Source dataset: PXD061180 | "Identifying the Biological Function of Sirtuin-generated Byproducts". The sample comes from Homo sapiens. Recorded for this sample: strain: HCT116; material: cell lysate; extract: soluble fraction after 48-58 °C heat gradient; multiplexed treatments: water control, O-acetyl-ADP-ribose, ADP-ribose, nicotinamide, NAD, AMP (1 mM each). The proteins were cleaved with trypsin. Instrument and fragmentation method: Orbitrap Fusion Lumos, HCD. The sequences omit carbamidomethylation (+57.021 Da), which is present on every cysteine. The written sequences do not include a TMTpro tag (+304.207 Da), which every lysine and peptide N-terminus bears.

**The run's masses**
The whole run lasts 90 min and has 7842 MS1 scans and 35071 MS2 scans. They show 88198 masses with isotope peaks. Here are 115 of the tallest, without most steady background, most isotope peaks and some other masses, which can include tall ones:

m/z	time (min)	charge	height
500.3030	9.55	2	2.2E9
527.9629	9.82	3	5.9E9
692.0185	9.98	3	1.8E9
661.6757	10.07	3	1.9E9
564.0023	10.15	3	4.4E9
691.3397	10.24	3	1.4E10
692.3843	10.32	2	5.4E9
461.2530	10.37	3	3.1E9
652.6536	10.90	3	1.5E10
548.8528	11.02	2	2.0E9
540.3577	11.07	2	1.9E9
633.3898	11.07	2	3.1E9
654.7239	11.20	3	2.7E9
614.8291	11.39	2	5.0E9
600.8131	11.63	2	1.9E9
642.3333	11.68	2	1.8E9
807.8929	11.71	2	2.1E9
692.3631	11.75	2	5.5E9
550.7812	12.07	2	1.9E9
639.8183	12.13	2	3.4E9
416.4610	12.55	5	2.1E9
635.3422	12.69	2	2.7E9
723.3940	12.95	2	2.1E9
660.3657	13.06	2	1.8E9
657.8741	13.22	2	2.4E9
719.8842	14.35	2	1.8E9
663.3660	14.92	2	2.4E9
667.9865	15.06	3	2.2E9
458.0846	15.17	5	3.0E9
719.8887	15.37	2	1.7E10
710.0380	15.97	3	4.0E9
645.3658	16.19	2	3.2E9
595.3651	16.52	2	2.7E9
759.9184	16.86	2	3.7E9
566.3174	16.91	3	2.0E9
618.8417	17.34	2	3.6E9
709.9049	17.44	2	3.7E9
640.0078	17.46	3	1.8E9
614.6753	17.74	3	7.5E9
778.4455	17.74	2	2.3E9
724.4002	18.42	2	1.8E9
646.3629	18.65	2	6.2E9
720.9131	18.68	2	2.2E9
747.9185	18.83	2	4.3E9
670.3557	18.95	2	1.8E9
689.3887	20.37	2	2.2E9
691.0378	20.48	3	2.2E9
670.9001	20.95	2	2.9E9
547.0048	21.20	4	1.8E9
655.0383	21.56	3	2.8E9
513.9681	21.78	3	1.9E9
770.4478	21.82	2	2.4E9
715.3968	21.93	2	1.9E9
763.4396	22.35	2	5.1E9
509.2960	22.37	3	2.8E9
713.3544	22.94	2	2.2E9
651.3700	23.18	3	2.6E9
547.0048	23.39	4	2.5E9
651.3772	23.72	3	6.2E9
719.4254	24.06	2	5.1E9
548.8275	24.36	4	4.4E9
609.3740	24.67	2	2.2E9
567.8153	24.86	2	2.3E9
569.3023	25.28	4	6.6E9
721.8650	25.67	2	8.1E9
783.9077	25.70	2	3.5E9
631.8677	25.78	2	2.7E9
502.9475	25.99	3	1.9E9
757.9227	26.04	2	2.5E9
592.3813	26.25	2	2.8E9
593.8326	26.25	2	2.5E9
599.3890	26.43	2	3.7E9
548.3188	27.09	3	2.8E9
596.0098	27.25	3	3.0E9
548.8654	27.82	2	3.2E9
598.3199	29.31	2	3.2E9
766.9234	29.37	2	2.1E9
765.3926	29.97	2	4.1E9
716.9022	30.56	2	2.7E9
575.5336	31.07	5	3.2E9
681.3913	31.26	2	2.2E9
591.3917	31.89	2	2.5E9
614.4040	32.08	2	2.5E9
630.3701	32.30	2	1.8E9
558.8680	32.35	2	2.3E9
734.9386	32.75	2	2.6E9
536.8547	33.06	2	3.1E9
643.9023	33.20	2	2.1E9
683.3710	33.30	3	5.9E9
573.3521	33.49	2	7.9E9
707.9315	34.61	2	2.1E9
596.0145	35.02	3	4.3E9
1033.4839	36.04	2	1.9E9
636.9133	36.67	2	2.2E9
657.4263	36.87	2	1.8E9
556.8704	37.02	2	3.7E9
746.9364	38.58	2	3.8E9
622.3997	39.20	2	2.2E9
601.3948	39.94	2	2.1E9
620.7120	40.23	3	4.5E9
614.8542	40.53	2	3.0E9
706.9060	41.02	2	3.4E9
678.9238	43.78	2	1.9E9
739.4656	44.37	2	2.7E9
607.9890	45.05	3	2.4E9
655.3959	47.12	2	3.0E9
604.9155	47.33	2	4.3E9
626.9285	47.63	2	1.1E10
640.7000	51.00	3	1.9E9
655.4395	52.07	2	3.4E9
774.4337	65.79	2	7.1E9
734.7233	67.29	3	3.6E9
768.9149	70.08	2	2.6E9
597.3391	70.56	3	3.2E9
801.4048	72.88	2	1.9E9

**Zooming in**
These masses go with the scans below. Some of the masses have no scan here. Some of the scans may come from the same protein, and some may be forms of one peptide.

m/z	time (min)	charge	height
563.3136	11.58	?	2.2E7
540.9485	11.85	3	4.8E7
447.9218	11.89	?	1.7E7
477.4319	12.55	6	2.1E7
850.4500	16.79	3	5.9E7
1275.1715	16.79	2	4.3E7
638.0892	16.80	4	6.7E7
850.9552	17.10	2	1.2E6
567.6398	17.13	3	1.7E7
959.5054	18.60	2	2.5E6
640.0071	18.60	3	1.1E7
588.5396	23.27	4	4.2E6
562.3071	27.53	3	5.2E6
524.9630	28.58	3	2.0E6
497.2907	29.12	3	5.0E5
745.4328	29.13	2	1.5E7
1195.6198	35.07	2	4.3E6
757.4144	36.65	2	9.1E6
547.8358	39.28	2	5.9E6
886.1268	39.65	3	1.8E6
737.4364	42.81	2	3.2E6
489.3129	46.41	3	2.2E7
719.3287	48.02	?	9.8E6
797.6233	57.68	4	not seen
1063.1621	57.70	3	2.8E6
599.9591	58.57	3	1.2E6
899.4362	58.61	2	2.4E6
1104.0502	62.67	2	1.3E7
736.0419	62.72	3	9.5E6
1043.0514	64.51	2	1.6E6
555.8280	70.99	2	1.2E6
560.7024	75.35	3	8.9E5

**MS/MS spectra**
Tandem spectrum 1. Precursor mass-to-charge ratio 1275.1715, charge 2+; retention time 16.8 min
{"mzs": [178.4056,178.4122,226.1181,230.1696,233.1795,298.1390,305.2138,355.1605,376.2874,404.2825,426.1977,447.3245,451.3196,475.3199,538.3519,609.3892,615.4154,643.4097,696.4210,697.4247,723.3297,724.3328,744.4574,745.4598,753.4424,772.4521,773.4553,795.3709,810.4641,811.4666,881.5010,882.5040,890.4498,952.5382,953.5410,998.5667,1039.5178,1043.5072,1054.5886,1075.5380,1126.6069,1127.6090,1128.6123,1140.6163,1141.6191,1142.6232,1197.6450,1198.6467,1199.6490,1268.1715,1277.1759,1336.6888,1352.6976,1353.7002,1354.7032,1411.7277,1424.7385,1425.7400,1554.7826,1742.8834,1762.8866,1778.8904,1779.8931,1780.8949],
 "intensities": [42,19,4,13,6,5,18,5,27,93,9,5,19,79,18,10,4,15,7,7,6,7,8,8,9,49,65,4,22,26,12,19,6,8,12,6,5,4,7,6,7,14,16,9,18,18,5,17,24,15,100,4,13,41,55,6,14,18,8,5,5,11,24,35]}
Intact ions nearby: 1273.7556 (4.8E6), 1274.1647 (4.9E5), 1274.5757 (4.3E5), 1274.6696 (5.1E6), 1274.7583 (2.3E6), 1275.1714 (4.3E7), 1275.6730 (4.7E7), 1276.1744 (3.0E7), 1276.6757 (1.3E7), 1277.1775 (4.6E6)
Peak identities: 404.28 b1, 475.32 b2, 772.45 b5, 376.29 a1, 810.46 y6, 451.32 y1, 305.21 intact tag, 538.35 y2, 643.41 b4, 1352.70 y12, 881.50 y7, 1778.89 b16-18, 609.39 y3, 426.20 AEPQ internal, 753.44 y5, 1140.62 y10, 952.54 y8, 744.46 a5, 696.42 y4, 1126.61 b8, 355.16 EPQ internal, 1197.65 b9, 447.32 a2, 298.14 PAE internal, 615.42 a4
Assignment: VAPAEPQEAPDSTAAGGSASK
How sure: 99%
From: Triokinase/FMN cyclase (TKFC, Q3LXA3)

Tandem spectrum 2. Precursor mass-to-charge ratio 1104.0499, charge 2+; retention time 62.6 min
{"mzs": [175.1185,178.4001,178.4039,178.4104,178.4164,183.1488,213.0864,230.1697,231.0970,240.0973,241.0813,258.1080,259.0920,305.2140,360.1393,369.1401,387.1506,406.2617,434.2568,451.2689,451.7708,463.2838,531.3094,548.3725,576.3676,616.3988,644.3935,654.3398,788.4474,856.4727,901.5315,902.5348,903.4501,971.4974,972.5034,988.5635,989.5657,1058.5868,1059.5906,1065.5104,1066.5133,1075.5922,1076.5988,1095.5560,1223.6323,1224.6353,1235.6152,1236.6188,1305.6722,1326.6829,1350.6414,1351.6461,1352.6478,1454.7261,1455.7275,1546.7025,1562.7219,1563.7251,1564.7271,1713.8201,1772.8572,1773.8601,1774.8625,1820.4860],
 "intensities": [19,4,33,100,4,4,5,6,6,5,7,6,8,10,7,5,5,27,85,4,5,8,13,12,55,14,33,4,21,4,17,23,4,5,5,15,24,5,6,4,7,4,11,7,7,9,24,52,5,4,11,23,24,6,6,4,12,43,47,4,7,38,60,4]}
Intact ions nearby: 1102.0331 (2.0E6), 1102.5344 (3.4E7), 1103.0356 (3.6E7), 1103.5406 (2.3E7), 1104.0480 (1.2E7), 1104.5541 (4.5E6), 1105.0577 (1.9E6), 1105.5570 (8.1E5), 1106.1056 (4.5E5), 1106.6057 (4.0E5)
Peak identities: 434.26 b1, 1774.86 y15+i, 1236.62 y10, 1564.73 y13+i, 1563.73 y13, 1773.86 y15, 644.39 b3, 406.26 a1, 1352.65 y11+i, 1351.65 y11, 175.12 y1, 616.40 a3, 531.31 b2, 305.21 intact tag, 1066.51 y8, 1095.56 parent-17^2, 972.50 b6+i, 971.50 b6, 856.47 b5, 1546.70 y13-17
Assignment: EPIPDDGIYWQAN(+0.98)LDR
How sure: 15%
Other candidates: EPIPDDGIYWQ(+0.98)ANLDR [15%]; something unlisted [70%]
Too few site-determining ions to place the modification firmly.
From: DNA-directed RNA polymerase III subunit RPC3 (POLR3C, Q9BUI4), if the peptide is right

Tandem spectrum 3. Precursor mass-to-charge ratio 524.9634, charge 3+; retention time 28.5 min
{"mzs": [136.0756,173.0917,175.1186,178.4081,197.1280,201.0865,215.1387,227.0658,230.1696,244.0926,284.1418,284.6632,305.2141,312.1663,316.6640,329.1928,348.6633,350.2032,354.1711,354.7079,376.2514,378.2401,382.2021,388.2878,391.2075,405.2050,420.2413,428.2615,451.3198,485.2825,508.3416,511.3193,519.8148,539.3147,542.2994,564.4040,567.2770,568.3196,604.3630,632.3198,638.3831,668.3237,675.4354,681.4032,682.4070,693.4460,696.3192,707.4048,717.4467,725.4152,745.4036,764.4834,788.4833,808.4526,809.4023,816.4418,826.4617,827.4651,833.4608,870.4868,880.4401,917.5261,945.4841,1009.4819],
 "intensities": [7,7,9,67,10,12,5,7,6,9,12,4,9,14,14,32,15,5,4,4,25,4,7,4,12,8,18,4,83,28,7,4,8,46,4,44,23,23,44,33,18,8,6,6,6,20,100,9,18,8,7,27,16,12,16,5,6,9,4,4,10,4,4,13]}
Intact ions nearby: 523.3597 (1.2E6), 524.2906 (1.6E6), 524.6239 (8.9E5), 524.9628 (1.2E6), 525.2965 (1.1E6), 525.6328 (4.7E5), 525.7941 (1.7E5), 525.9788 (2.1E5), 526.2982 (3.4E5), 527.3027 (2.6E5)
Peak identities: 696.32 b3, 451.32 y1, 564.40 y2, 632.32 b3-64, 764.48 y4, 568.32 y7-18^2, 567.28 b2, 693.45 y3, 420.24 b1, 809.40 b4, 1009.48 b6, 880.44 b5, 305.21 intact tag, 668.32 a3, 745.40 b4-64, 675.44 y3-18, 816.44 b5-64, 945.48 b6-64
Assignment: DM(+15.99)EIAELK
How sure: 99%
From: Thyroid receptor-interacting protein 11 (TRIP11, Q15643)

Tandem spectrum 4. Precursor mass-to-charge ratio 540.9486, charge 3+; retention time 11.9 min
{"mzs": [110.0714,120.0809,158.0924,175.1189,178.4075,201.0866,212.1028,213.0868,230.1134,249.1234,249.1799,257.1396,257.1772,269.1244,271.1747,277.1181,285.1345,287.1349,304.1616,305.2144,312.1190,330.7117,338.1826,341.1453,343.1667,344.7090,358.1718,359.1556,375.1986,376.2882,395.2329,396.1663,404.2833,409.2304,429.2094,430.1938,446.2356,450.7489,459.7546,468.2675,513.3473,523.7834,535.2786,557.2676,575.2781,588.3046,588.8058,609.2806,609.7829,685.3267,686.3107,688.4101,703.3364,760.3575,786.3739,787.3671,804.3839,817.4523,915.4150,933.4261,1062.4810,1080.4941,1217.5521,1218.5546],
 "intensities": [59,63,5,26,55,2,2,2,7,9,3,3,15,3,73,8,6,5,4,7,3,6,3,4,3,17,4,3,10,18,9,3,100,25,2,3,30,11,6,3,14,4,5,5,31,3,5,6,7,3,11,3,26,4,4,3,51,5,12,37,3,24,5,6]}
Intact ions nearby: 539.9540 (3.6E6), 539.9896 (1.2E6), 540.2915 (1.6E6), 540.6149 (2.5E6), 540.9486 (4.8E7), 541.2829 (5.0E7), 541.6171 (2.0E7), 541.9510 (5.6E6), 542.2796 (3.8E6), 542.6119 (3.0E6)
Peak identities: 404.28 b1, 271.17 b2^2, 120.08 imm(F), 110.07 imm(H), 804.38 y7, 933.43 y8, 575.28 y5, 446.24 y4, 703.34 y6, 175.12 y1, 409.23 b4^2, 1080.49 y9, 376.29 a1, 344.71 b3^2, 513.35 a2, 915.42 y8-18, 686.31 y6-17, 450.75 b5-18^2, 375.20 y3, 249.12 FE-28 internal, 277.12 FE internal, 609.78 y10^2+i, 230.11 TQ internal, 305.21 intact tag, 285.13 HF internal, 459.75 b5^2, 609.28 y10^2, 1218.55 y10+i, 817.45 b4, 557.27 y5-18, 287.13 y2-17, 1217.55 y10, 158.09 y1-17, 304.16 y2, 523.78 b6^2, 358.17 y3-17, 786.37 y7-18, 341.15 ETQ-18 internal, 343.17 y6-18^2, 359.16 ETQ internal, 688.41 b3, 685.33 y6-18, 1062.48 y9-18, 257.14 HF-28 internal, 588.30 b7^2, 430.19 TQEA internal, 201.09 EA internal, 429.21 y4-17, 212.10 TQ-18 internal
Assignment: VHFETQEAAER
How sure: 99%
From: Polyadenylate-binding protein 1 (PABPC1, P11940)

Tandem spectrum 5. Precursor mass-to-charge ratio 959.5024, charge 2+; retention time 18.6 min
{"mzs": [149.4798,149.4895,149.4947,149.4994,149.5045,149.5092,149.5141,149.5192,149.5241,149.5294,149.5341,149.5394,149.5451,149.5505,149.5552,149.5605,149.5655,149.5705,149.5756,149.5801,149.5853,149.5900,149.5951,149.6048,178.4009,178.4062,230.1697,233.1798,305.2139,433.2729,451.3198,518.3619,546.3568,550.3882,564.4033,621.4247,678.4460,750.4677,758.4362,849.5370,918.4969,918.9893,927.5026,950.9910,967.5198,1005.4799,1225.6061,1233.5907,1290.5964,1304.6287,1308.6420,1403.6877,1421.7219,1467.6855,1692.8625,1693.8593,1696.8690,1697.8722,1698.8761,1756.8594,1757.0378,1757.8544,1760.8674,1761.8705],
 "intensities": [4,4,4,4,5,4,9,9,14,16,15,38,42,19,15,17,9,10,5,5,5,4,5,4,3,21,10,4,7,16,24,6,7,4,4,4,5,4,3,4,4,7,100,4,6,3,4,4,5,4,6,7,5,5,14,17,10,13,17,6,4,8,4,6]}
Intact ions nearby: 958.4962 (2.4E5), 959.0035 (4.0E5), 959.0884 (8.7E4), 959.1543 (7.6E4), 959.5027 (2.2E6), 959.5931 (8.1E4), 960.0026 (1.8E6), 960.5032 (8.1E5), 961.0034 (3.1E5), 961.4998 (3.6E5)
Peak identities: 927.50 parent-64^2, 451.32 y1, 433.27 b1, 546.36 b2, 1403.69 b9-64, 305.21 intact tag, 518.36 a2, 1308.64 y8-64, 967.52 y5, 1290.60 b8-64, 1421.72 y9-64, 1467.69 b9, 678.45 y3, 1225.61 y7, 950.99 parent-17^2, 564.40 y2, 758.44 b4-64
Assignment: QIM(+15.99)EECENLK
How sure: 90%
From: Thyroid receptor-interacting protein 11 (TRIP11, Q15643)

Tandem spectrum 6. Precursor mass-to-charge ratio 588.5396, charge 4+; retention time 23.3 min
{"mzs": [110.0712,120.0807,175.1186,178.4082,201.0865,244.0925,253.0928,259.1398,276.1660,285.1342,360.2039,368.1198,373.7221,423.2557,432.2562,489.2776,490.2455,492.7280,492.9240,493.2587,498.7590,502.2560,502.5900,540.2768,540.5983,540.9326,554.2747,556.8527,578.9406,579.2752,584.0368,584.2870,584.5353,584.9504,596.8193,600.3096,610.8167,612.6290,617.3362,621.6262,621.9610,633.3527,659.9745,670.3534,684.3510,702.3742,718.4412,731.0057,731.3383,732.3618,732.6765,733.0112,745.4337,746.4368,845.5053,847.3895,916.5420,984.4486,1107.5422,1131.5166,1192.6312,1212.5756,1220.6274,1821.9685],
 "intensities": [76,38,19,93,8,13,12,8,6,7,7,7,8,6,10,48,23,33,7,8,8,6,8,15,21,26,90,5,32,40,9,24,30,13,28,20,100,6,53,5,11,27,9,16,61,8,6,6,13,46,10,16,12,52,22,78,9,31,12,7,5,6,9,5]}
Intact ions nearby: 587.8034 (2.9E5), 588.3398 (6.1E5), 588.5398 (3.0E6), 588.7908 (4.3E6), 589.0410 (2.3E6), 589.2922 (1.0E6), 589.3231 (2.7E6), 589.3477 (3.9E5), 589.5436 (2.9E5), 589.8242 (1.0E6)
Peak identities: 610.82 b7^2, 554.27 b6^2, 847.39 y8, 110.07 imm(H), 684.35 b8^2, 617.34 y6, 489.28 y5, 732.36 y7, 579.28 b11^3+i, 120.08 imm(F), 492.73 y9^2, 578.94 b11^3, 984.45 y9, 584.54 parent-17^4+i, 540.93 b10^3+i, 584.29 parent-17^4, 490.25 b5^2, 540.60 b10^3, 600.31 y6-17, 175.12 y1, 244.09 DQ internal, 253.09 HD internal, 1107.54 b6, 621.96 b12^3+i, 432.26 y4, 1220.63 b7, 584.04 parent-18^4, 259.14 y2-17, 702.37 b3-17, 502.59 b9^3+i, 1131.52 y10, 285.13 FH internal, 368.12 HDD internal, 360.20 b3^2, 502.26 b9^3, 276.17 y2, 1192.63 a7, 621.63 b12^3
Assignment: REEMEQLFHDDQGGVTR
How sure: 99%
From: Thyroid receptor-interacting protein 11 (TRIP11, Q15643)

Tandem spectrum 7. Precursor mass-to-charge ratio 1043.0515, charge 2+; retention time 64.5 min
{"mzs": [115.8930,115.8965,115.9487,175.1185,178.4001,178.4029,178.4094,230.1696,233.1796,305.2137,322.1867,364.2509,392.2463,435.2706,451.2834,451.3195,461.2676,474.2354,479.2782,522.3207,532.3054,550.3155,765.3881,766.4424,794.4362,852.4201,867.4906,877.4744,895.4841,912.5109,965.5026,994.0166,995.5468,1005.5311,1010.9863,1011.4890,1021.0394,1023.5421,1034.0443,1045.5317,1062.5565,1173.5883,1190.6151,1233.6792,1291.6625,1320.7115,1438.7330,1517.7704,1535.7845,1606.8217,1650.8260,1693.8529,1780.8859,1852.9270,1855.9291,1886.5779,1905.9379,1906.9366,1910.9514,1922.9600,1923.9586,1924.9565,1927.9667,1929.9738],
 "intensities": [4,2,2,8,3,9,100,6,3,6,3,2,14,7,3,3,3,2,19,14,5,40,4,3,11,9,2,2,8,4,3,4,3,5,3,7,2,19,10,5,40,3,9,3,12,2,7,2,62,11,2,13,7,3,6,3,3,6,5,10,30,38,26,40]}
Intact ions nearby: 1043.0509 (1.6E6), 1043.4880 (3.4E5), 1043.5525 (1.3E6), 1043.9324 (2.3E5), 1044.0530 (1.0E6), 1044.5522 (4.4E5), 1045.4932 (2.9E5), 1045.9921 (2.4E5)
Peak identities: 1535.78 y13, 1062.56 y9, 550.32 b3, 1023.54 b7, 479.28 b2, 522.32 a3, 392.25 b1, 1693.85 y15, 1291.66 y11, 1606.82 y14, 794.44 b5, 1034.04 parent-18^2, 1190.62 y10, 852.42 y7, 175.12 y1, 895.48 b6, 435.27 y3, 1438.73 y12, 305.21 intact tag, 1045.53 y9-17, 532.31 b3-18, 1005.53 b7-18, 765.39 y6, 1233.68 b9, 461.27 b2-18, 965.50 y8, 995.55 a7, 322.19 y2, 451.28 a2, 766.44 a5, 1173.59 y10-17, 1650.83 b13, 364.25 a1, 474.24 PFTQ internal, 1320.71 b10, 877.47 b6-18, 1517.77 y13-18, 867.49 a6
Assignment: SSAPFTQPLSSNEIFR
How sure: 99%
From: DNA-directed RNA polymerase III subunit RPC3 (POLR3C, Q9BUI4)

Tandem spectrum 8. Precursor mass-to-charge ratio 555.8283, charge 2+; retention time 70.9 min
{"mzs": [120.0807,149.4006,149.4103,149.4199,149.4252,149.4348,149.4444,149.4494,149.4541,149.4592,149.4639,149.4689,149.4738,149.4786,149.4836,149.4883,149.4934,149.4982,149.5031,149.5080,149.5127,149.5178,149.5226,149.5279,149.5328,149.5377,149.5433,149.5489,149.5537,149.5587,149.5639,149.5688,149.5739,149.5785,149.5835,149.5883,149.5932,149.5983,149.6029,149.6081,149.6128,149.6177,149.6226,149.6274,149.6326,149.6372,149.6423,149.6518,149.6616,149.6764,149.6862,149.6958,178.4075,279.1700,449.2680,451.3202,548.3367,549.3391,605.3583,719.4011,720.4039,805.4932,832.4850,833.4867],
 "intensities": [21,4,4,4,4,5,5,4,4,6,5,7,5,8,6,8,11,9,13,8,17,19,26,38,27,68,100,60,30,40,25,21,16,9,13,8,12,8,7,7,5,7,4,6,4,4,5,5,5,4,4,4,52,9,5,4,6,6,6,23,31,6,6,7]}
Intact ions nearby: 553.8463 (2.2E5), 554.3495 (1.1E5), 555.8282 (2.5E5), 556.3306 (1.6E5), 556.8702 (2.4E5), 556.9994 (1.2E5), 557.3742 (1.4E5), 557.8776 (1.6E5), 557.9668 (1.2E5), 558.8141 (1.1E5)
Peak identities: 719.40 b5, 120.08 imm(F), 279.17 y2, 605.36 b4, 832.49 b6, 548.34 b3, 449.27 b2
Assignment: SGVGNIFI
How sure: 45%
Other candidates: something unlisted [55%]
From: Polyadenylate-binding protein 1 (PABPC1, P11940) (or a close relative), if the peptide is right

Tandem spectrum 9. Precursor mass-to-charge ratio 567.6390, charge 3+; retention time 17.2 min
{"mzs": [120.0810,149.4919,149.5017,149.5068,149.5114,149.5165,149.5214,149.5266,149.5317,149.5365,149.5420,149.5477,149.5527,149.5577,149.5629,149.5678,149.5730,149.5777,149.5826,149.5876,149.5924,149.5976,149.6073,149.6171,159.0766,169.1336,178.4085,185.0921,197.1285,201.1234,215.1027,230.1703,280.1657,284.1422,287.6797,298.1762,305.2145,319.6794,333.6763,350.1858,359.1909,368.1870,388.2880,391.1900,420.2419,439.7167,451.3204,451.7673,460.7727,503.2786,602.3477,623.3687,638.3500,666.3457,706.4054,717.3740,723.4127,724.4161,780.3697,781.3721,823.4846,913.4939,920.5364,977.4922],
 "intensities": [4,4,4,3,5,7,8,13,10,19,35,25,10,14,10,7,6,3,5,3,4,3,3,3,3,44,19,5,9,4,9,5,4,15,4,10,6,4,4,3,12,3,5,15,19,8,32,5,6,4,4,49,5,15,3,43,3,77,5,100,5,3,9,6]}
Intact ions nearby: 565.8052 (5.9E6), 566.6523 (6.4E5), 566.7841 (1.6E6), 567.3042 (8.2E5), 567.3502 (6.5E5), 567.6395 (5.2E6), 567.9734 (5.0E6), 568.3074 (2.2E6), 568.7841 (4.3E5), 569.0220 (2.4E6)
Peak identities: 781.37 b4, 724.42 y4, 623.37 y3, 169.13 PV-28 internal, 717.37 b4-64, 451.32 y1, 420.24 b1, 666.35 b3, 298.18 PVT internal, 920.54 y6, 197.13 PV internal, 215.10 VD internal, 305.21 intact tag, 460.77 y6^2, 977.49 b6, 823.48 y5, 451.77 y6-18^2, 638.35 a3, 280.17 PVT-18 internal, 503.28 b2-64, 201.12 VT internal, 602.35 b3-64, 913.49 b6-64, 706.41 y4-18, 159.08 TG internal
Assignment: DM(+15.99)VDPVTGDK
How sure: 99%
From: Nitric oxide synthase-interacting protein (NOSIP, Q9Y314)

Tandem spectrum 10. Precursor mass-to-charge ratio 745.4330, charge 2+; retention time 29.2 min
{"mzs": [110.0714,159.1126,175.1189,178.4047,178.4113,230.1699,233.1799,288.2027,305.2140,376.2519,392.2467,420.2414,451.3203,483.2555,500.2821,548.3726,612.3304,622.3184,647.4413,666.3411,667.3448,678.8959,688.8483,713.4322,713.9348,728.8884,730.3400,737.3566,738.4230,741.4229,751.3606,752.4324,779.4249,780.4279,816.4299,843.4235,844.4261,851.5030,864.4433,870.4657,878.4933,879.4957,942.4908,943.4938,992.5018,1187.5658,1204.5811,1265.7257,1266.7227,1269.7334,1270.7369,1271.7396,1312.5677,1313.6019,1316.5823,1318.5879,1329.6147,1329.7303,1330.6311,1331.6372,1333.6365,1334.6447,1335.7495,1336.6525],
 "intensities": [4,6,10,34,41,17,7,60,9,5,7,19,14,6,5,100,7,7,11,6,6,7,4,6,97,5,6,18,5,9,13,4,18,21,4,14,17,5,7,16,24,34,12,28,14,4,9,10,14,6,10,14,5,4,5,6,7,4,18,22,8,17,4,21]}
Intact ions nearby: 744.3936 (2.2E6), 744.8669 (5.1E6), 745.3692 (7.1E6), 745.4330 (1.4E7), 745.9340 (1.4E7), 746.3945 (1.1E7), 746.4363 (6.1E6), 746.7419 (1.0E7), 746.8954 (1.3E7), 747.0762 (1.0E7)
Peak identities: 548.37 y2, 878.49 b5-64, 420.24 b1, 779.42 b4-64, 451.32 y1, 843.42 b4, 942.49 b5, 647.44 y3, 305.21 intact tag, 392.25 a1, 666.34 b3-64, 713.43 parent-64^2, 730.34 b3
Assignment: DM(+15.99)YLVPK
How sure: 99%
From: DNA-directed RNA polymerase III subunit RPC3 (POLR3C, Q9BUI4)

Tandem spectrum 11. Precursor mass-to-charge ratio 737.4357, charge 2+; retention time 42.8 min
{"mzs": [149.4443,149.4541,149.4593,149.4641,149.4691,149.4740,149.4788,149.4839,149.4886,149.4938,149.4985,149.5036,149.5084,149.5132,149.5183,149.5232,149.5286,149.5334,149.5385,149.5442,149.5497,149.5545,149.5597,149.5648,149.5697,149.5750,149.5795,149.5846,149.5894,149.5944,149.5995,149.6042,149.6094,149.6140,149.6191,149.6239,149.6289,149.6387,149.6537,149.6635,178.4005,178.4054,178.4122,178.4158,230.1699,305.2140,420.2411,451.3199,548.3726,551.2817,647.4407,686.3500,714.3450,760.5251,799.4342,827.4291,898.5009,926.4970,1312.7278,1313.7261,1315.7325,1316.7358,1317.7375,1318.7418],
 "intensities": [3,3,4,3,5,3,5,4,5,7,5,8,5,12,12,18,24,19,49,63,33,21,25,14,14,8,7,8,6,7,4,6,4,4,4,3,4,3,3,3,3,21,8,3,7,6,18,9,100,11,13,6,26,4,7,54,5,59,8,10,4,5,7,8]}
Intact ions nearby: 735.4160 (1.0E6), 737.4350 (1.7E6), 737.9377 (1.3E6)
Against scan 10, the neutral mass is about 15.99 Da lighter. Shared peaks include that scan's b1, y1, y2 and y3. Shifted by that mass: scan 10's b3 to 714.35, b4 to 827.43, b5 to 926.50.
Peak identities: 548.37 y2, 926.50 b5, 827.43 b4, 714.35 b3, 420.24 b1, 647.44 y3, 551.28 b2, 451.32 y1, 799.43 a4, 686.35 a3, 305.21 intact tag, 898.50 a5, 760.53 y4
Assignment: DMYLVPK
How sure: 99%
From: DNA-directed RNA polymerase III subunit RPC3 (POLR3C, Q9BUI4)

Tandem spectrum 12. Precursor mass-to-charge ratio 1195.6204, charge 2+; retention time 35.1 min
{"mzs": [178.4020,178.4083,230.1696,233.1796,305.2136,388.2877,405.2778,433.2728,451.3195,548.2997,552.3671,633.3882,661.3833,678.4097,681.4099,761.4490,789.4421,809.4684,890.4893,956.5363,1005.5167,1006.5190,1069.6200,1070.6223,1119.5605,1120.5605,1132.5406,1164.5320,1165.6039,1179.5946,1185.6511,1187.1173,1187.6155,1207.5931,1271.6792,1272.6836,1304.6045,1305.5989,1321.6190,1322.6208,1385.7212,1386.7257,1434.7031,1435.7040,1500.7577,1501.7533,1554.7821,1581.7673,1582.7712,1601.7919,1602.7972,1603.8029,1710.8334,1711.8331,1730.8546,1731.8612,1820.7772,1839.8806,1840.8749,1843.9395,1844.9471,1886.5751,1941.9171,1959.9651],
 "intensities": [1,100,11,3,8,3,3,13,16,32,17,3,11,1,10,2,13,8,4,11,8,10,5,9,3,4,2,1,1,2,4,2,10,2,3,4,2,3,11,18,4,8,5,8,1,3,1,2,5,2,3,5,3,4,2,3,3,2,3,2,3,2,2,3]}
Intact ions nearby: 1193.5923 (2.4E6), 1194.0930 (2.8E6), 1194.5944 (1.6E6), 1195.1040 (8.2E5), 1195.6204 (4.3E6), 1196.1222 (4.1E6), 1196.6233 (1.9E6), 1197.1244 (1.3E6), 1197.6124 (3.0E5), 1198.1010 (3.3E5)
Peak identities: 548.30 b2, 1322.62 b9+i, 552.37 y2, 451.32 y1, 433.27 b1, 789.44 b4, 1321.62 b9, 661.38 b3, 956.54 y5, 1006.52 b6+i, 681.41 y3, 1005.52 b6, 809.47 y4, 305.21 intact tag, 1069.62 y6, 1603.80 y11+2i, 1434.70 b10, 1120.56 b7+i, 1711.83 y12-18, 1272.68 y8+i, 890.49 b5, 1385.72 y9, 1119.56 b7, 405.28 a1, 1602.80 y11+i, 633.39 a3, 1271.68 y8, 761.45 a4, 1581.77 b11, 1601.79 y11, 1500.76 y10
Assignment: QDIQTDNSDIFQETK
How sure: 99%
From: Thyroid receptor-interacting protein 11 (TRIP11, Q15643)

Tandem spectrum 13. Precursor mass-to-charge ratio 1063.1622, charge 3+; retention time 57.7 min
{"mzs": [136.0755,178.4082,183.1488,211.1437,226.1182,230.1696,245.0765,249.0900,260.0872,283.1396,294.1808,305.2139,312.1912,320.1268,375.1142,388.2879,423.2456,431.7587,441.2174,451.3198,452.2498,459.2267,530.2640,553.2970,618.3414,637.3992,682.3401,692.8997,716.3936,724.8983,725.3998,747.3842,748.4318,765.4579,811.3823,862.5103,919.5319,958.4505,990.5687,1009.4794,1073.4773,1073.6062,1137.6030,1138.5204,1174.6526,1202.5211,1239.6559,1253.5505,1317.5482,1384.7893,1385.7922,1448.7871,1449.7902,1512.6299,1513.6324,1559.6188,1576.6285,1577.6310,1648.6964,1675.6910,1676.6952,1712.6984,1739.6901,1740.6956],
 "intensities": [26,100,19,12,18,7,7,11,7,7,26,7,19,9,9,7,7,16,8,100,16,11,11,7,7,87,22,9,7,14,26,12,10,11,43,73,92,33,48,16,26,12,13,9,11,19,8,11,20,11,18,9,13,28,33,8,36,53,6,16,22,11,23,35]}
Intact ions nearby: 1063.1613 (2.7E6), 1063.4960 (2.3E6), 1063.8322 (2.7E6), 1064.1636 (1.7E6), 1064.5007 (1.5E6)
Peak identities: 451.32 y1, 919.53 y5, 637.40 y2, 862.51 y4, 1577.63 b11+i, 990.57 y6, 811.38 b4, 1576.63 b11, 1740.70 b12+i, 1513.63 b11-64+i, 958.45 b5, 1512.63 b11-64, 294.18 PLT-18 internal, 1073.48 b6, 136.08 imm(Y), 1739.69 b12, 1676.70 b12-64+i, 682.34 b3, 1317.55 b8, 1202.52 b7, 312.19 PLT internal, 183.15 PL-28 internal, 226.12 PQ internal, 1385.79 y10-64+i, 431.76 y4^2, 1009.48 b6-64, 452.25 b1, 1675.69 b12-64, 724.90 y10^2, 1449.79 y10+i, 1137.60 y7, 747.38 b4-64, 1073.61 y7-64, 211.14 PL internal, 1253.55 b8-64, 1384.79 y10-64, 1174.65 y8-64, 765.46 y3, 530.26 PLTM(+15.99)A internal, 459.23 PLTM(+15.99) internal, 249.09 TM(+15.99) internal, 748.43 y3-17, 1448.79 y10, 320.13 TM(+15.99)A internal, 692.90 y10-64^2, 1138.52 b7-64, 375.11 DSGD internal, 245.08 DE internal, 423.25 y4-17^2, 260.09 DSG internal, 553.30 b2, 618.34 b3-64, 305.21 intact tag, 283.14 GPQ internal
Assignment: M(+15.99)TEEFDEDSGDYPLTM(+15.99)AGPQWK
How sure: 99%
From: Cohesin subunit SA-2 (STAG2, Q8N3U4)

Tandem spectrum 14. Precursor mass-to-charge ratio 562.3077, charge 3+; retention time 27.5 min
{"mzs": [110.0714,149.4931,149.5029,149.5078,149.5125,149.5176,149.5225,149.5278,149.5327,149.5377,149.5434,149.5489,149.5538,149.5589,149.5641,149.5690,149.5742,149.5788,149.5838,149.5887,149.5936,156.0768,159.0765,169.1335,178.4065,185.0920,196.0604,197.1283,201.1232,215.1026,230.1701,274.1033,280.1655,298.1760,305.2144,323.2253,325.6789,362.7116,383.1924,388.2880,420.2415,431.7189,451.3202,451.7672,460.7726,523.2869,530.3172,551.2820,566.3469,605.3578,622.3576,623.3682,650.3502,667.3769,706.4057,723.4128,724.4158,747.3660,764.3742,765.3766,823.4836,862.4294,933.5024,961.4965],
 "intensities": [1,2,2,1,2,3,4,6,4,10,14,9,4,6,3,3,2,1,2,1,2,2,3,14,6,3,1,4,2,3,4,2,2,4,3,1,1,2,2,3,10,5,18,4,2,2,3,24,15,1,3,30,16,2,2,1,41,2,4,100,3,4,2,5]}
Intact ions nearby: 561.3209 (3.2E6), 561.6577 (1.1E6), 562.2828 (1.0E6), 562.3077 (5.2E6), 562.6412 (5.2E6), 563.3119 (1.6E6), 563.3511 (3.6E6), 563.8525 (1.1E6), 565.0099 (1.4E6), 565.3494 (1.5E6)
Relative to scan 9, the neutral mass is about 15.99 Da lighter. The peaks in common include that scan's b1, y1, y3, y4, y5 and y6^2. Shifted by that mass: that scan's b3 to 650.35, b4 to 765.38, b6 to 961.50.
Peak identities: 765.38 b4, 724.42 y4, 623.37 y3, 551.28 b2, 451.32 y1, 650.35 b3, 566.35 y2, 169.13 PV-28 internal, 420.24 b1, 961.50 b6, 298.18 PVT internal, 862.43 b5, 197.13 PV internal, 451.77 y6-18^2, 305.21 intact tag, 622.36 a3, 823.48 y5, 159.08 TG internal, 215.10 VD internal, 280.17 PVT-18 internal, 201.12 VT internal, 706.41 y4-18, 933.50 a6, 274.10 TGD internal, 362.71 y4^2, 523.29 a2, 460.77 y6^2, 747.37 b4-18, 605.36 y3-18
Assignment: DMVDPVTGDK
How sure: 99%
From: Nitric oxide synthase-interacting protein (NOSIP, Q9Y314)

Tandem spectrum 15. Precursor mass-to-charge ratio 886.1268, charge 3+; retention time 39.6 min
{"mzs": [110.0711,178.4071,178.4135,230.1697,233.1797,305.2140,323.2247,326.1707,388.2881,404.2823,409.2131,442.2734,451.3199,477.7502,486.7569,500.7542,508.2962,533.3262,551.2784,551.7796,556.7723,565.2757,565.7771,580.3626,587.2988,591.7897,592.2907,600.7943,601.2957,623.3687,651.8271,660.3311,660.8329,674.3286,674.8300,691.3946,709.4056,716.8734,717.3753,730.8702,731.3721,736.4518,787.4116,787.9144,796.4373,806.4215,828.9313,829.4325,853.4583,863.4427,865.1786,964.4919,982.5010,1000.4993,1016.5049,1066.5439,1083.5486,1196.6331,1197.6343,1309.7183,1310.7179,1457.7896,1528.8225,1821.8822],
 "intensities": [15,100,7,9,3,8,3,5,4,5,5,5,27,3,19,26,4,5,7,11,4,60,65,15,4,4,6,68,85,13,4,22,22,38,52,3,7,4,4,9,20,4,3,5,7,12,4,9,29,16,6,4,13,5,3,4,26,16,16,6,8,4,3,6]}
Peak identities: 601.30 b9^2+i, 600.79 b9^2, 565.78 b8^2+i, 565.28 b8^2, 674.83 b10^2+i, 674.33 b10^2, 853.46 y5, 451.32 y1, 1083.55 y7, 500.75 b7^2, 863.44 b6, 1197.63 y8+i, 1196.63 y8, 110.07 imm(H), 580.36 y2, 982.50 y6, 806.42 b5, 730.87 b11^2, 305.21 intact tag, 1310.72 y9+i, 709.41 y3, 796.44 y4, 1309.72 y9, 592.29 b9-18^2+i, 1000.50 b7, 404.28 b1, 787.91 b12^2+i, 533.33 b2, 964.49 y6-18, 591.79 b9-18^2, 828.93 y12^2, 691.39 b4, 787.41 b12^2
Assignment: VEGTDGHEAFLLTEGSEEK
How sure: 99%
From: Mitofusin-2 (MFN2, O95140)

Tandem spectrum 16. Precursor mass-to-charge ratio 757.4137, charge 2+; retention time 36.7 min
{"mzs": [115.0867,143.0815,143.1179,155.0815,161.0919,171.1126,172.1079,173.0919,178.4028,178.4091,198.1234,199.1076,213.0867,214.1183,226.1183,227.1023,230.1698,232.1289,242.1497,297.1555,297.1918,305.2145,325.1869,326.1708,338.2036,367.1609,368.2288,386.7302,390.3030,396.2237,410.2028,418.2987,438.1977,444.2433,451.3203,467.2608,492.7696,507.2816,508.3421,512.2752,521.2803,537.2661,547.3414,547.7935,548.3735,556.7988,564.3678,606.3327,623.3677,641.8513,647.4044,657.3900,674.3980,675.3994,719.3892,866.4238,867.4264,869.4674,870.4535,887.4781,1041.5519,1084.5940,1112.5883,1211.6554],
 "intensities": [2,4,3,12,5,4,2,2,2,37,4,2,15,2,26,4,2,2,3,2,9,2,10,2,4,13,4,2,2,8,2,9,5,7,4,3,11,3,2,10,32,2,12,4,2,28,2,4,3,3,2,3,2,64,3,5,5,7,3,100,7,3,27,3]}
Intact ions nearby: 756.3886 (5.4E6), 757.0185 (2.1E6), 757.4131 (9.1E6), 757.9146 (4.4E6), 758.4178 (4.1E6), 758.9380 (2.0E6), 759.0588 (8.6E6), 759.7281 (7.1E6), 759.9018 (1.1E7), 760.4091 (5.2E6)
Peak identities: 887.48 b5, 675.40 b3, 1112.59 b8, 226.12 QP internal, 213.09 PD internal, 367.16 PDPG internal, 547.34 b2, 155.08 PG internal, 325.19 PGAV internal, 418.30 b1, 396.22 PGAVA internal, 1041.55 b7, 869.47 b5-18, 438.20 QPDP internal, 161.09 y2, 171.11 AV internal, 198.12 QP-28 internal, 143.08 y2-18, 242.15 AVA internal, 1084.59 a8, 467.26 PGAVAA internal, 143.12 AV-28 internal, 870.45 b5-17, 1211.66 b9, 657.39 b3-18, 305.21 intact tag, 647.40 a3, 214.12 y3-18, 537.27 PDPGAV internal, 232.13 y3, 390.30 a1
Assignment: LEQPDPGAVAAAA
How sure: 99%
From: Triokinase/FMN cyclase (TKFC, Q3LXA3)

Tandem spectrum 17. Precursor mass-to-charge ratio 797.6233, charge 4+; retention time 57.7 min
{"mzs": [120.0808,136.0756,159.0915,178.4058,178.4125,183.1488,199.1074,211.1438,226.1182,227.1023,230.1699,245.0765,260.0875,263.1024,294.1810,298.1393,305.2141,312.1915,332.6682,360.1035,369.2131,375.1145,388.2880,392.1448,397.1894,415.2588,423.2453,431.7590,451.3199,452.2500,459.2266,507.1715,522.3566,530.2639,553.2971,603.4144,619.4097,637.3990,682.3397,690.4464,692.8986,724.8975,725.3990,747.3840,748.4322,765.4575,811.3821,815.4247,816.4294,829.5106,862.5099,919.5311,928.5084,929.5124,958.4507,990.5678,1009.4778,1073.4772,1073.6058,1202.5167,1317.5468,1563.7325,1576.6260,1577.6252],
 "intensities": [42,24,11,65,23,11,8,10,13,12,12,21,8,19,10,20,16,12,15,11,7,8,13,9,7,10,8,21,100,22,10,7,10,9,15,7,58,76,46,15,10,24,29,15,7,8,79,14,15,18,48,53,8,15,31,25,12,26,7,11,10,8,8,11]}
The same neutral mass as scan 13, at another charge and at about the same time. Recurring here: that scan's y1, y2, y3, y4, y4^2, y5, y6 and y10^2.
Peak identities: 451.32 y1, 811.38 b4, 637.40 y2, 919.53 y5, 862.51 y4, 682.34 b3, 120.08 imm(F), 958.45 b5, 725.40 y10^2+i, 1073.48 b6, 990.57 y6, 136.08 imm(Y), 724.90 y10^2, 452.25 b1, 245.08 DE internal, 431.76 y4^2, 263.10 FD internal, 305.21 intact tag, 747.38 b4-64, 553.30 b2, 226.12 PQ internal, 312.19 PLT internal, 1009.48 b6-64, 1202.52 b7, 1577.63 b11+i, 159.09 imm(W), 360.10 DED internal, 183.15 PL-28 internal, 294.18 PLT-18 internal, 692.90 y10-64^2, 1317.55 b8, 211.14 PL internal, 459.23 PLTM(+15.99) internal, 392.14 EFD internal, 530.26 PLTM(+15.99)A internal, 423.25 y4-17^2, 375.11 DSGD internal, 1576.63 b11, 765.46 y3, 260.09 DSG internal, 748.43 y3-17, 1073.61 y7-64, 507.17 FDED internal
Assignment: M(+15.99)TEEFDEDSGDYPLTM(+15.99)AGPQWK
How sure: 99%
From: Cohesin subunit SA-2 (STAG2, Q8N3U4)

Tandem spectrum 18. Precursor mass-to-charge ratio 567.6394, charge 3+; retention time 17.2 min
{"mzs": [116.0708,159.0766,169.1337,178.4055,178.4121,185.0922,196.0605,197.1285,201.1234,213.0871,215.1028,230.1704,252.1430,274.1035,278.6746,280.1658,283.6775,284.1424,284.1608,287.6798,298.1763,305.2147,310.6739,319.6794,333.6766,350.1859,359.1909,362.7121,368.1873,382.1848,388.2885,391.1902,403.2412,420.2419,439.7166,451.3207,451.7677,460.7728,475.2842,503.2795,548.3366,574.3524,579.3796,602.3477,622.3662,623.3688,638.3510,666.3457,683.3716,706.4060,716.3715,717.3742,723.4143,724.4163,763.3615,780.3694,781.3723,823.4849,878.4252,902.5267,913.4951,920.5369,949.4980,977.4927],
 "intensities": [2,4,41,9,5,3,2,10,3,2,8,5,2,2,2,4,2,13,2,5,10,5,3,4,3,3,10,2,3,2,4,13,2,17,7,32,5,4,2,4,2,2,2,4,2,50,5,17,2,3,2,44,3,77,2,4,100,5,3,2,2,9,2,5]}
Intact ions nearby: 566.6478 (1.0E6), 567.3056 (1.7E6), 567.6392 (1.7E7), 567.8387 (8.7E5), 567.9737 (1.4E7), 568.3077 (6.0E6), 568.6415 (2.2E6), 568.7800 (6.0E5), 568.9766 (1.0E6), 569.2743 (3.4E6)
Same precursor as scan 9 and at about the same time. Shared peaks include that scan's b4, b6, y1, y3, y4, y5, y6 and y6^2.
Peak identities: 781.37 b4, 724.42 y4, 623.37 y3, 717.37 b4-64, 169.13 PV-28 internal, 451.32 y1, 420.24 b1, 666.35 b3, 298.18 PVT internal, 197.13 PV internal, 920.54 y6, 215.10 VD internal, 977.49 b6, 823.48 y5, 638.35 a3, 451.77 y6-18^2, 305.21 intact tag, 460.77 y6^2, 503.28 b2-64, 280.17 PVT-18 internal, 159.08 TG internal, 602.35 b3-64, 185.09 DP-28 internal, 706.41 y4-18, 201.12 VT internal, 878.43 b5, 274.10 TGD internal, 763.36 b4-18, 949.50 a6, 913.50 b6-64, 213.09 DP internal, 902.53 y6-18, 362.71 y4^2, 548.34 y2-18, 283.68 y2^2, 403.24 y5-18^2
Assignment: DM(+15.99)VDPVTGDK
How sure: 99%
From: Nitric oxide synthase-interacting protein (NOSIP, Q9Y314)

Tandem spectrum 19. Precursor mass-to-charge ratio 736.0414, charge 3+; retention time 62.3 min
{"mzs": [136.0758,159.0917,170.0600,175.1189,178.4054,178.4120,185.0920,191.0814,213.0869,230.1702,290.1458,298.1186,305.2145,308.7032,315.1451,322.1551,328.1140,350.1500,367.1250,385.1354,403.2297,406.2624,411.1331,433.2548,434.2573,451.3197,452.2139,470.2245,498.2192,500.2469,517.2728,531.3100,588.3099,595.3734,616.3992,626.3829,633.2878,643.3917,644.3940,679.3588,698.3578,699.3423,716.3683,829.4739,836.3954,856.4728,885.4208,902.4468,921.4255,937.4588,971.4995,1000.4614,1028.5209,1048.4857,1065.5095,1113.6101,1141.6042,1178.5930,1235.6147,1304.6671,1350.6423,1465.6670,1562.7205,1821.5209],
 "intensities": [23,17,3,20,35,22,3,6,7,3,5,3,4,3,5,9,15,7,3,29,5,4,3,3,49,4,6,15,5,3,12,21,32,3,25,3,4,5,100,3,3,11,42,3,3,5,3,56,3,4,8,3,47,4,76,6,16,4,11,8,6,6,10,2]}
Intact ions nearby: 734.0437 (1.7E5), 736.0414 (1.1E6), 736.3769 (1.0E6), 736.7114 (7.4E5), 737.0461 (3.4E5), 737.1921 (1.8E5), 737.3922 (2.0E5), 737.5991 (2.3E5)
Peak identities: 644.39 b3, 1065.51 y8, 902.45 y7, 434.26 b1, 1028.52 b7, 716.37 y6, 588.31 y5, 385.14 PDDG internal, 616.40 a3, 136.08 imm(Y), 531.31 b2, 175.12 y1, 159.09 imm(W), 1141.60 b8, 328.11 PDD internal, 517.27 y4, 1235.61 y10, 699.34 y6-17, 1562.72 y13, 322.16 YW-28 internal, 971.50 b6, 1304.67 b9, 350.15 YW internal, 213.09 PD internal, 1350.64 y11, 1465.67 y12, 1113.61 a8, 498.22 PDDGI internal, 290.15 y2, 856.47 b5, 403.23 y3, 315.15 WQ internal, 305.21 intact tag, 1178.59 y9, 1048.49 y8-17, 406.26 a1, 185.09 PD-28 internal, 885.42 y7-17, 626.38 b3-18, 698.36 y6-18, 500.25 y4-17
Assignment: EPIPDDGIYWQANLDR
How sure: 99%
From: DNA-directed RNA polymerase III subunit RPC3 (POLR3C, Q9BUI4)

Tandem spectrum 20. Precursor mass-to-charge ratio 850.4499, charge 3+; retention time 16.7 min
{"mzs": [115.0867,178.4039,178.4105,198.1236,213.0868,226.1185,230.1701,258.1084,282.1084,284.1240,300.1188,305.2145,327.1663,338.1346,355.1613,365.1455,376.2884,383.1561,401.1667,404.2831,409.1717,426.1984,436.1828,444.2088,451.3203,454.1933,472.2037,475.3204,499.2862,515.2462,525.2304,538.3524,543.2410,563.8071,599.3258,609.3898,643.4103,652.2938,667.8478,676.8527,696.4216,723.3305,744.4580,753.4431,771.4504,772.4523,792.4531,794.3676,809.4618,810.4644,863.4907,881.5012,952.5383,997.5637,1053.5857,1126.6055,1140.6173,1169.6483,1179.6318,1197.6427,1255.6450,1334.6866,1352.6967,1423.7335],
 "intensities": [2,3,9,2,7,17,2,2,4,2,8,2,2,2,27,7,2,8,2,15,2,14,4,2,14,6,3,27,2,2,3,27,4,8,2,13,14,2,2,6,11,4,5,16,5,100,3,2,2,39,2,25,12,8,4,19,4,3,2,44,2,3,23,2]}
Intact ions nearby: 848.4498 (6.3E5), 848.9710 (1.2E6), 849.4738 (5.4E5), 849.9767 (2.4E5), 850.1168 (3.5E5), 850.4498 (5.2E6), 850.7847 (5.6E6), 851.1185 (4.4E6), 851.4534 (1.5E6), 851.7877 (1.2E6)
The same neutral mass as scan 1, at another charge and at about the same time. The peaks in common include scan 1's y3, y4, y5, y6, y7, y8, y10 and y12.
Peak identities: 772.45 b5, 1197.64 b9, 810.46 y6, 475.32 b2, 538.35 y2, 355.16 EPQ internal, 881.50 y7, 1352.70 y12, 1126.61 b8, 226.12 PQ internal, 753.44 y5, 404.28 b1, 643.41 b4, 451.32 y1, 426.20 AEPQ internal, 609.39 y3, 952.54 y8, 696.42 y4, 300.12 PDS internal, 997.56 b7, 213.09 PD internal, 676.85 y12^2, 744.46 a5, 1053.59 y9, 1140.62 y10, 543.24 PDSTAA internal, 282.11 PDS-18 internal, 1334.69 y12-18, 1169.65 a9, 792.45 y6-18, 472.20 PDSTA internal, 305.21 intact tag, 284.12 APD internal, 1179.63 b9-18, 863.49 y7-18, 401.17 PDST internal, 667.85 y12-18^2, 652.29 PAEPQE internal, 1423.73 y13, 376.29 a1, 198.12 PQ-28 internal, 1255.65 y11, 258.11 QE internal
Assignment: VAPAEPQEAPDSTAAGGSASK
How sure: 99%
From: Triokinase/FMN cyclase (TKFC, Q3LXA3)

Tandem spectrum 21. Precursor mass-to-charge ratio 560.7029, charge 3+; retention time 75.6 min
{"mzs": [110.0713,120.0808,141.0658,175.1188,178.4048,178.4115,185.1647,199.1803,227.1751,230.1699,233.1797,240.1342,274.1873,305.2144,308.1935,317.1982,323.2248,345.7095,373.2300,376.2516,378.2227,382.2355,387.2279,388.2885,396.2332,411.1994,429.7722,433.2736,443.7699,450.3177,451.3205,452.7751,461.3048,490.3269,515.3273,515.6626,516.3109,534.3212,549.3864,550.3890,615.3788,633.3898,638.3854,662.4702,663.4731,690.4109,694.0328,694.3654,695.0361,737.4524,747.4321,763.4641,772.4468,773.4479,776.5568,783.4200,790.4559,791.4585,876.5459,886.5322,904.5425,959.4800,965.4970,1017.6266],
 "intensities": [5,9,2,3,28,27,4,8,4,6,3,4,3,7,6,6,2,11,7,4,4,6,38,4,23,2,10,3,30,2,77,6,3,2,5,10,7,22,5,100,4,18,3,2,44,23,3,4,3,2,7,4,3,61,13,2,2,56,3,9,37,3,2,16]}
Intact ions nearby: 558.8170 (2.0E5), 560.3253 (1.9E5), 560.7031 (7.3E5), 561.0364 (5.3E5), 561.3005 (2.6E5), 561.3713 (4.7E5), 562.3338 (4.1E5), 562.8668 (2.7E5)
Peak identities: 550.39 y2, 451.32 y1, 773.45 b6-18, 791.46 b6, 663.47 y3, 904.54 b7, 690.41 b5, 534.32 b3, 633.39 b4, 1017.63 b8, 776.56 y4, 886.53 b7-18, 199.18 LL-28 internal, 305.21 intact tag, 516.31 b3-18, 376.25 b1, 227.18 LL internal, 615.38 b4-18, 763.46 a6, 876.55 a7, 433.27 b2
Assignment: AGTVGTLLIVK
How sure: 99%
From: Triokinase/FMN cyclase (TKFC, Q3LXA3)

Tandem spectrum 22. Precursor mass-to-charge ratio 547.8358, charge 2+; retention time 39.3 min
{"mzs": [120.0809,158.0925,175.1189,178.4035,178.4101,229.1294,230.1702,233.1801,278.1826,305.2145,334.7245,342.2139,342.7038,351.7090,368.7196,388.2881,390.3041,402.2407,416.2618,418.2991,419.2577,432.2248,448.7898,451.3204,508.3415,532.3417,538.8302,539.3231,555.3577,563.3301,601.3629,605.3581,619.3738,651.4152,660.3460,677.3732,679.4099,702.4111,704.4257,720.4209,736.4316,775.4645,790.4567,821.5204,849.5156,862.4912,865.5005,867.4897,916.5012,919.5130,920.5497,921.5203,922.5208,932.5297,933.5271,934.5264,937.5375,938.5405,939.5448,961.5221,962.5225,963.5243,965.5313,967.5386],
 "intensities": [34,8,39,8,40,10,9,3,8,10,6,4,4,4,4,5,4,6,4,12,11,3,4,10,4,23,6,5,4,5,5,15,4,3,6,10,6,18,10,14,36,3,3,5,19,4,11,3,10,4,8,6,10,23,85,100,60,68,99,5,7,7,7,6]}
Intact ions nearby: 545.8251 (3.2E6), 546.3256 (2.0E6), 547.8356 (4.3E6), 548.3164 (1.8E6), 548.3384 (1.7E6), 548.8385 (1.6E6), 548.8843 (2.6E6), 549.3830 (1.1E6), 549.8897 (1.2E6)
Peak identities: 175.12 y1, 736.43 b4, 120.08 imm(F), 532.34 b2, 849.52 b5, 418.30 b1, 229.13 y2-17, 677.37 y6, 305.21 intact tag, 920.55 b6, 158.09 y1-17, 679.41 b3, 538.83 parent-18^2, 660.35 y6-17, 563.33 y5, 821.52 a5, 539.32 parent-17^2, 390.30 a1, 416.26 y4, 342.21 y3-17, 651.42 a3, 432.22 NFGL internal
Assignment: LNFGLAR
How sure: 99%
From: Triokinase/FMN cyclase (TKFC, Q3LXA3)

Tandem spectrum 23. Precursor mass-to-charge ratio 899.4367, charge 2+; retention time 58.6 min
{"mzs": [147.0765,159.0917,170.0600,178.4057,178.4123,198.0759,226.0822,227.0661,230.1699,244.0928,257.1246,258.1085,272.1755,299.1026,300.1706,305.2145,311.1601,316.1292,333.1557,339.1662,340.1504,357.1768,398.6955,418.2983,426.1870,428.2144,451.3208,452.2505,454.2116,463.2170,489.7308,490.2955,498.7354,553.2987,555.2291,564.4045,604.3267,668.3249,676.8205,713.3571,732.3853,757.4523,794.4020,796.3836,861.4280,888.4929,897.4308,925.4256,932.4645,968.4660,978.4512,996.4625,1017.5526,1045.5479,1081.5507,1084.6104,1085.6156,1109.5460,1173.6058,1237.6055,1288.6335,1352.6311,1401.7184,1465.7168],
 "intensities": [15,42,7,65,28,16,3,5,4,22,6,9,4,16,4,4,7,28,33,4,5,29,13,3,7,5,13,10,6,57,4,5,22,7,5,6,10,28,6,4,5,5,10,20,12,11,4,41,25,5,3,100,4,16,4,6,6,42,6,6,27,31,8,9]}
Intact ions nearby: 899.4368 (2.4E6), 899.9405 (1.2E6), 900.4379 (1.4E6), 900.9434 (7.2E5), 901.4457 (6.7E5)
Peak identities: 996.46 b6, 159.09 imm(W), 1109.55 b7, 925.43 b5, 333.16 y2, 1352.63 b9, 357.18 IQD internal, 316.13 y2-17, 668.32 b3, 1288.63 b9-64, 932.46 b6-64, 244.09 DQ internal, 796.38 b4, 1045.55 b7-64, 147.08 y1, 861.43 b5-64, 604.33 b3-64, 452.25 b1, 258.11 QE internal, 1465.72 b10, 1401.72 b10-64, 553.30 b2, 1237.61 b8, 1173.61 b8-64, 732.39 b4-64, 968.47 a6, 428.21 AIQD internal, 1081.55 a7, 300.17 LW internal, 305.21 intact tag, 897.43 a5, 272.18 LW-28 internal, 978.45 b6-18
Assignment: M(+15.99)TDQEAIQDLWQ
How sure: 99%
From: Nucleophosmin (NPM1, P06748)

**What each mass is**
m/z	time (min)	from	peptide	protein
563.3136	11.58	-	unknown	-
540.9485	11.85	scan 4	VHFETQEAAER	PABPC1
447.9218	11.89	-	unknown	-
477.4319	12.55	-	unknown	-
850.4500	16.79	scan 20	VAPAEPQEAPDSTAAGGSASK	TKFC
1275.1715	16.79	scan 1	VAPAEPQEAPDSTAAGGSASK	TKFC
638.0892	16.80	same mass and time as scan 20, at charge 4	VAPAEPQEAPDSTAAGGSASK	TKFC
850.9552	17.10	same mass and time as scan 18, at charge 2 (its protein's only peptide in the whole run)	DM(+15.99)VDPVTGDK	NOSIP (rests on one peptide)
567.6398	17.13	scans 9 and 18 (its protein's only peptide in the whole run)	DM(+15.99)VDPVTGDK	NOSIP (rests on one peptide)
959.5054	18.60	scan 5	QIM(+15.99)EECENLK	TRIP11
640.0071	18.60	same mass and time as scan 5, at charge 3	QIM(+15.99)EECENLK	TRIP11
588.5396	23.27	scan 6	REEMEQLFHDDQGGVTR	TRIP11
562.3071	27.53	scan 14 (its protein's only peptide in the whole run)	DMVDPVTGDK	NOSIP (rests on one peptide)
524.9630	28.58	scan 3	DM(+15.99)EIAELK	TRIP11
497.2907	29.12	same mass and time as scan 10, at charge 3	DM(+15.99)YLVPK	POLR3C
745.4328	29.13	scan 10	DM(+15.99)YLVPK	POLR3C
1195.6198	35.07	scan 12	QDIQTDNSDIFQETK	TRIP11
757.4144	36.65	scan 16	LEQPDPGAVAAAA	TKFC
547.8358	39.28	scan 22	LNFGLAR	TKFC
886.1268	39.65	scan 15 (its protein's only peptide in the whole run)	VEGTDGHEAFLLTEGSEEK	MFN2 (rests on one peptide)
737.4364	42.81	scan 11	DMYLVPK	POLR3C
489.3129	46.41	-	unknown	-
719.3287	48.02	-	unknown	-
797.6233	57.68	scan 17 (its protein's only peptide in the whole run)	M(+15.99)TEEFDEDSGDYPLTM(+15.99)AGPQWK	STAG2 (rests on one peptide)
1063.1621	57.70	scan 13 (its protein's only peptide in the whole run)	M(+15.99)TEEFDEDSGDYPLTM(+15.99)AGPQWK	STAG2 (rests on one peptide)
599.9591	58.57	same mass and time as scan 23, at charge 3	M(+15.99)TDQEAIQDLWQ	NPM1
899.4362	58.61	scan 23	M(+15.99)TDQEAIQDLWQ	NPM1
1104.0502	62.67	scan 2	EPIPDDGIYWQAN(+0.98)LDR (only a guess)	POLR3C, if the peptide is right
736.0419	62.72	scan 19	EPIPDDGIYWQANLDR	POLR3C
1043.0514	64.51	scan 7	SSAPFTQPLSSNEIFR	POLR3C
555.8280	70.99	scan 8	SGVGNIFI (only a guess)	PABPC1 (or a close relative), if the peptide is right
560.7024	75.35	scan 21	AGTVGTLLIVK	TKFC

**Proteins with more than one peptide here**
- Scans 1, 16, 20, 21 and 22: 4 peptides of Triokinase/FMN cyclase (TKFC, Q3LXA3). These scans cover residues 99-109, 116-122, 352-372 and 552-564 of its 575 residues.
- Scans 3, 5, 6 and 12: 4 peptides of Thyroid receptor-interacting protein 11 (TRIP11, Q15643). These scans cover residues 345-354, 772-779, 984-998 and 1814-1830 of its 1979 residues.
- Scans 7, 10, 11 and 19: 3 peptides of DNA-directed RNA polymerase III subunit RPC3 (POLR3C, Q9BUI4). These scans cover residues 186-192, 226-241 and 280-295 of its 534 residues. Scan 2 may belong here too.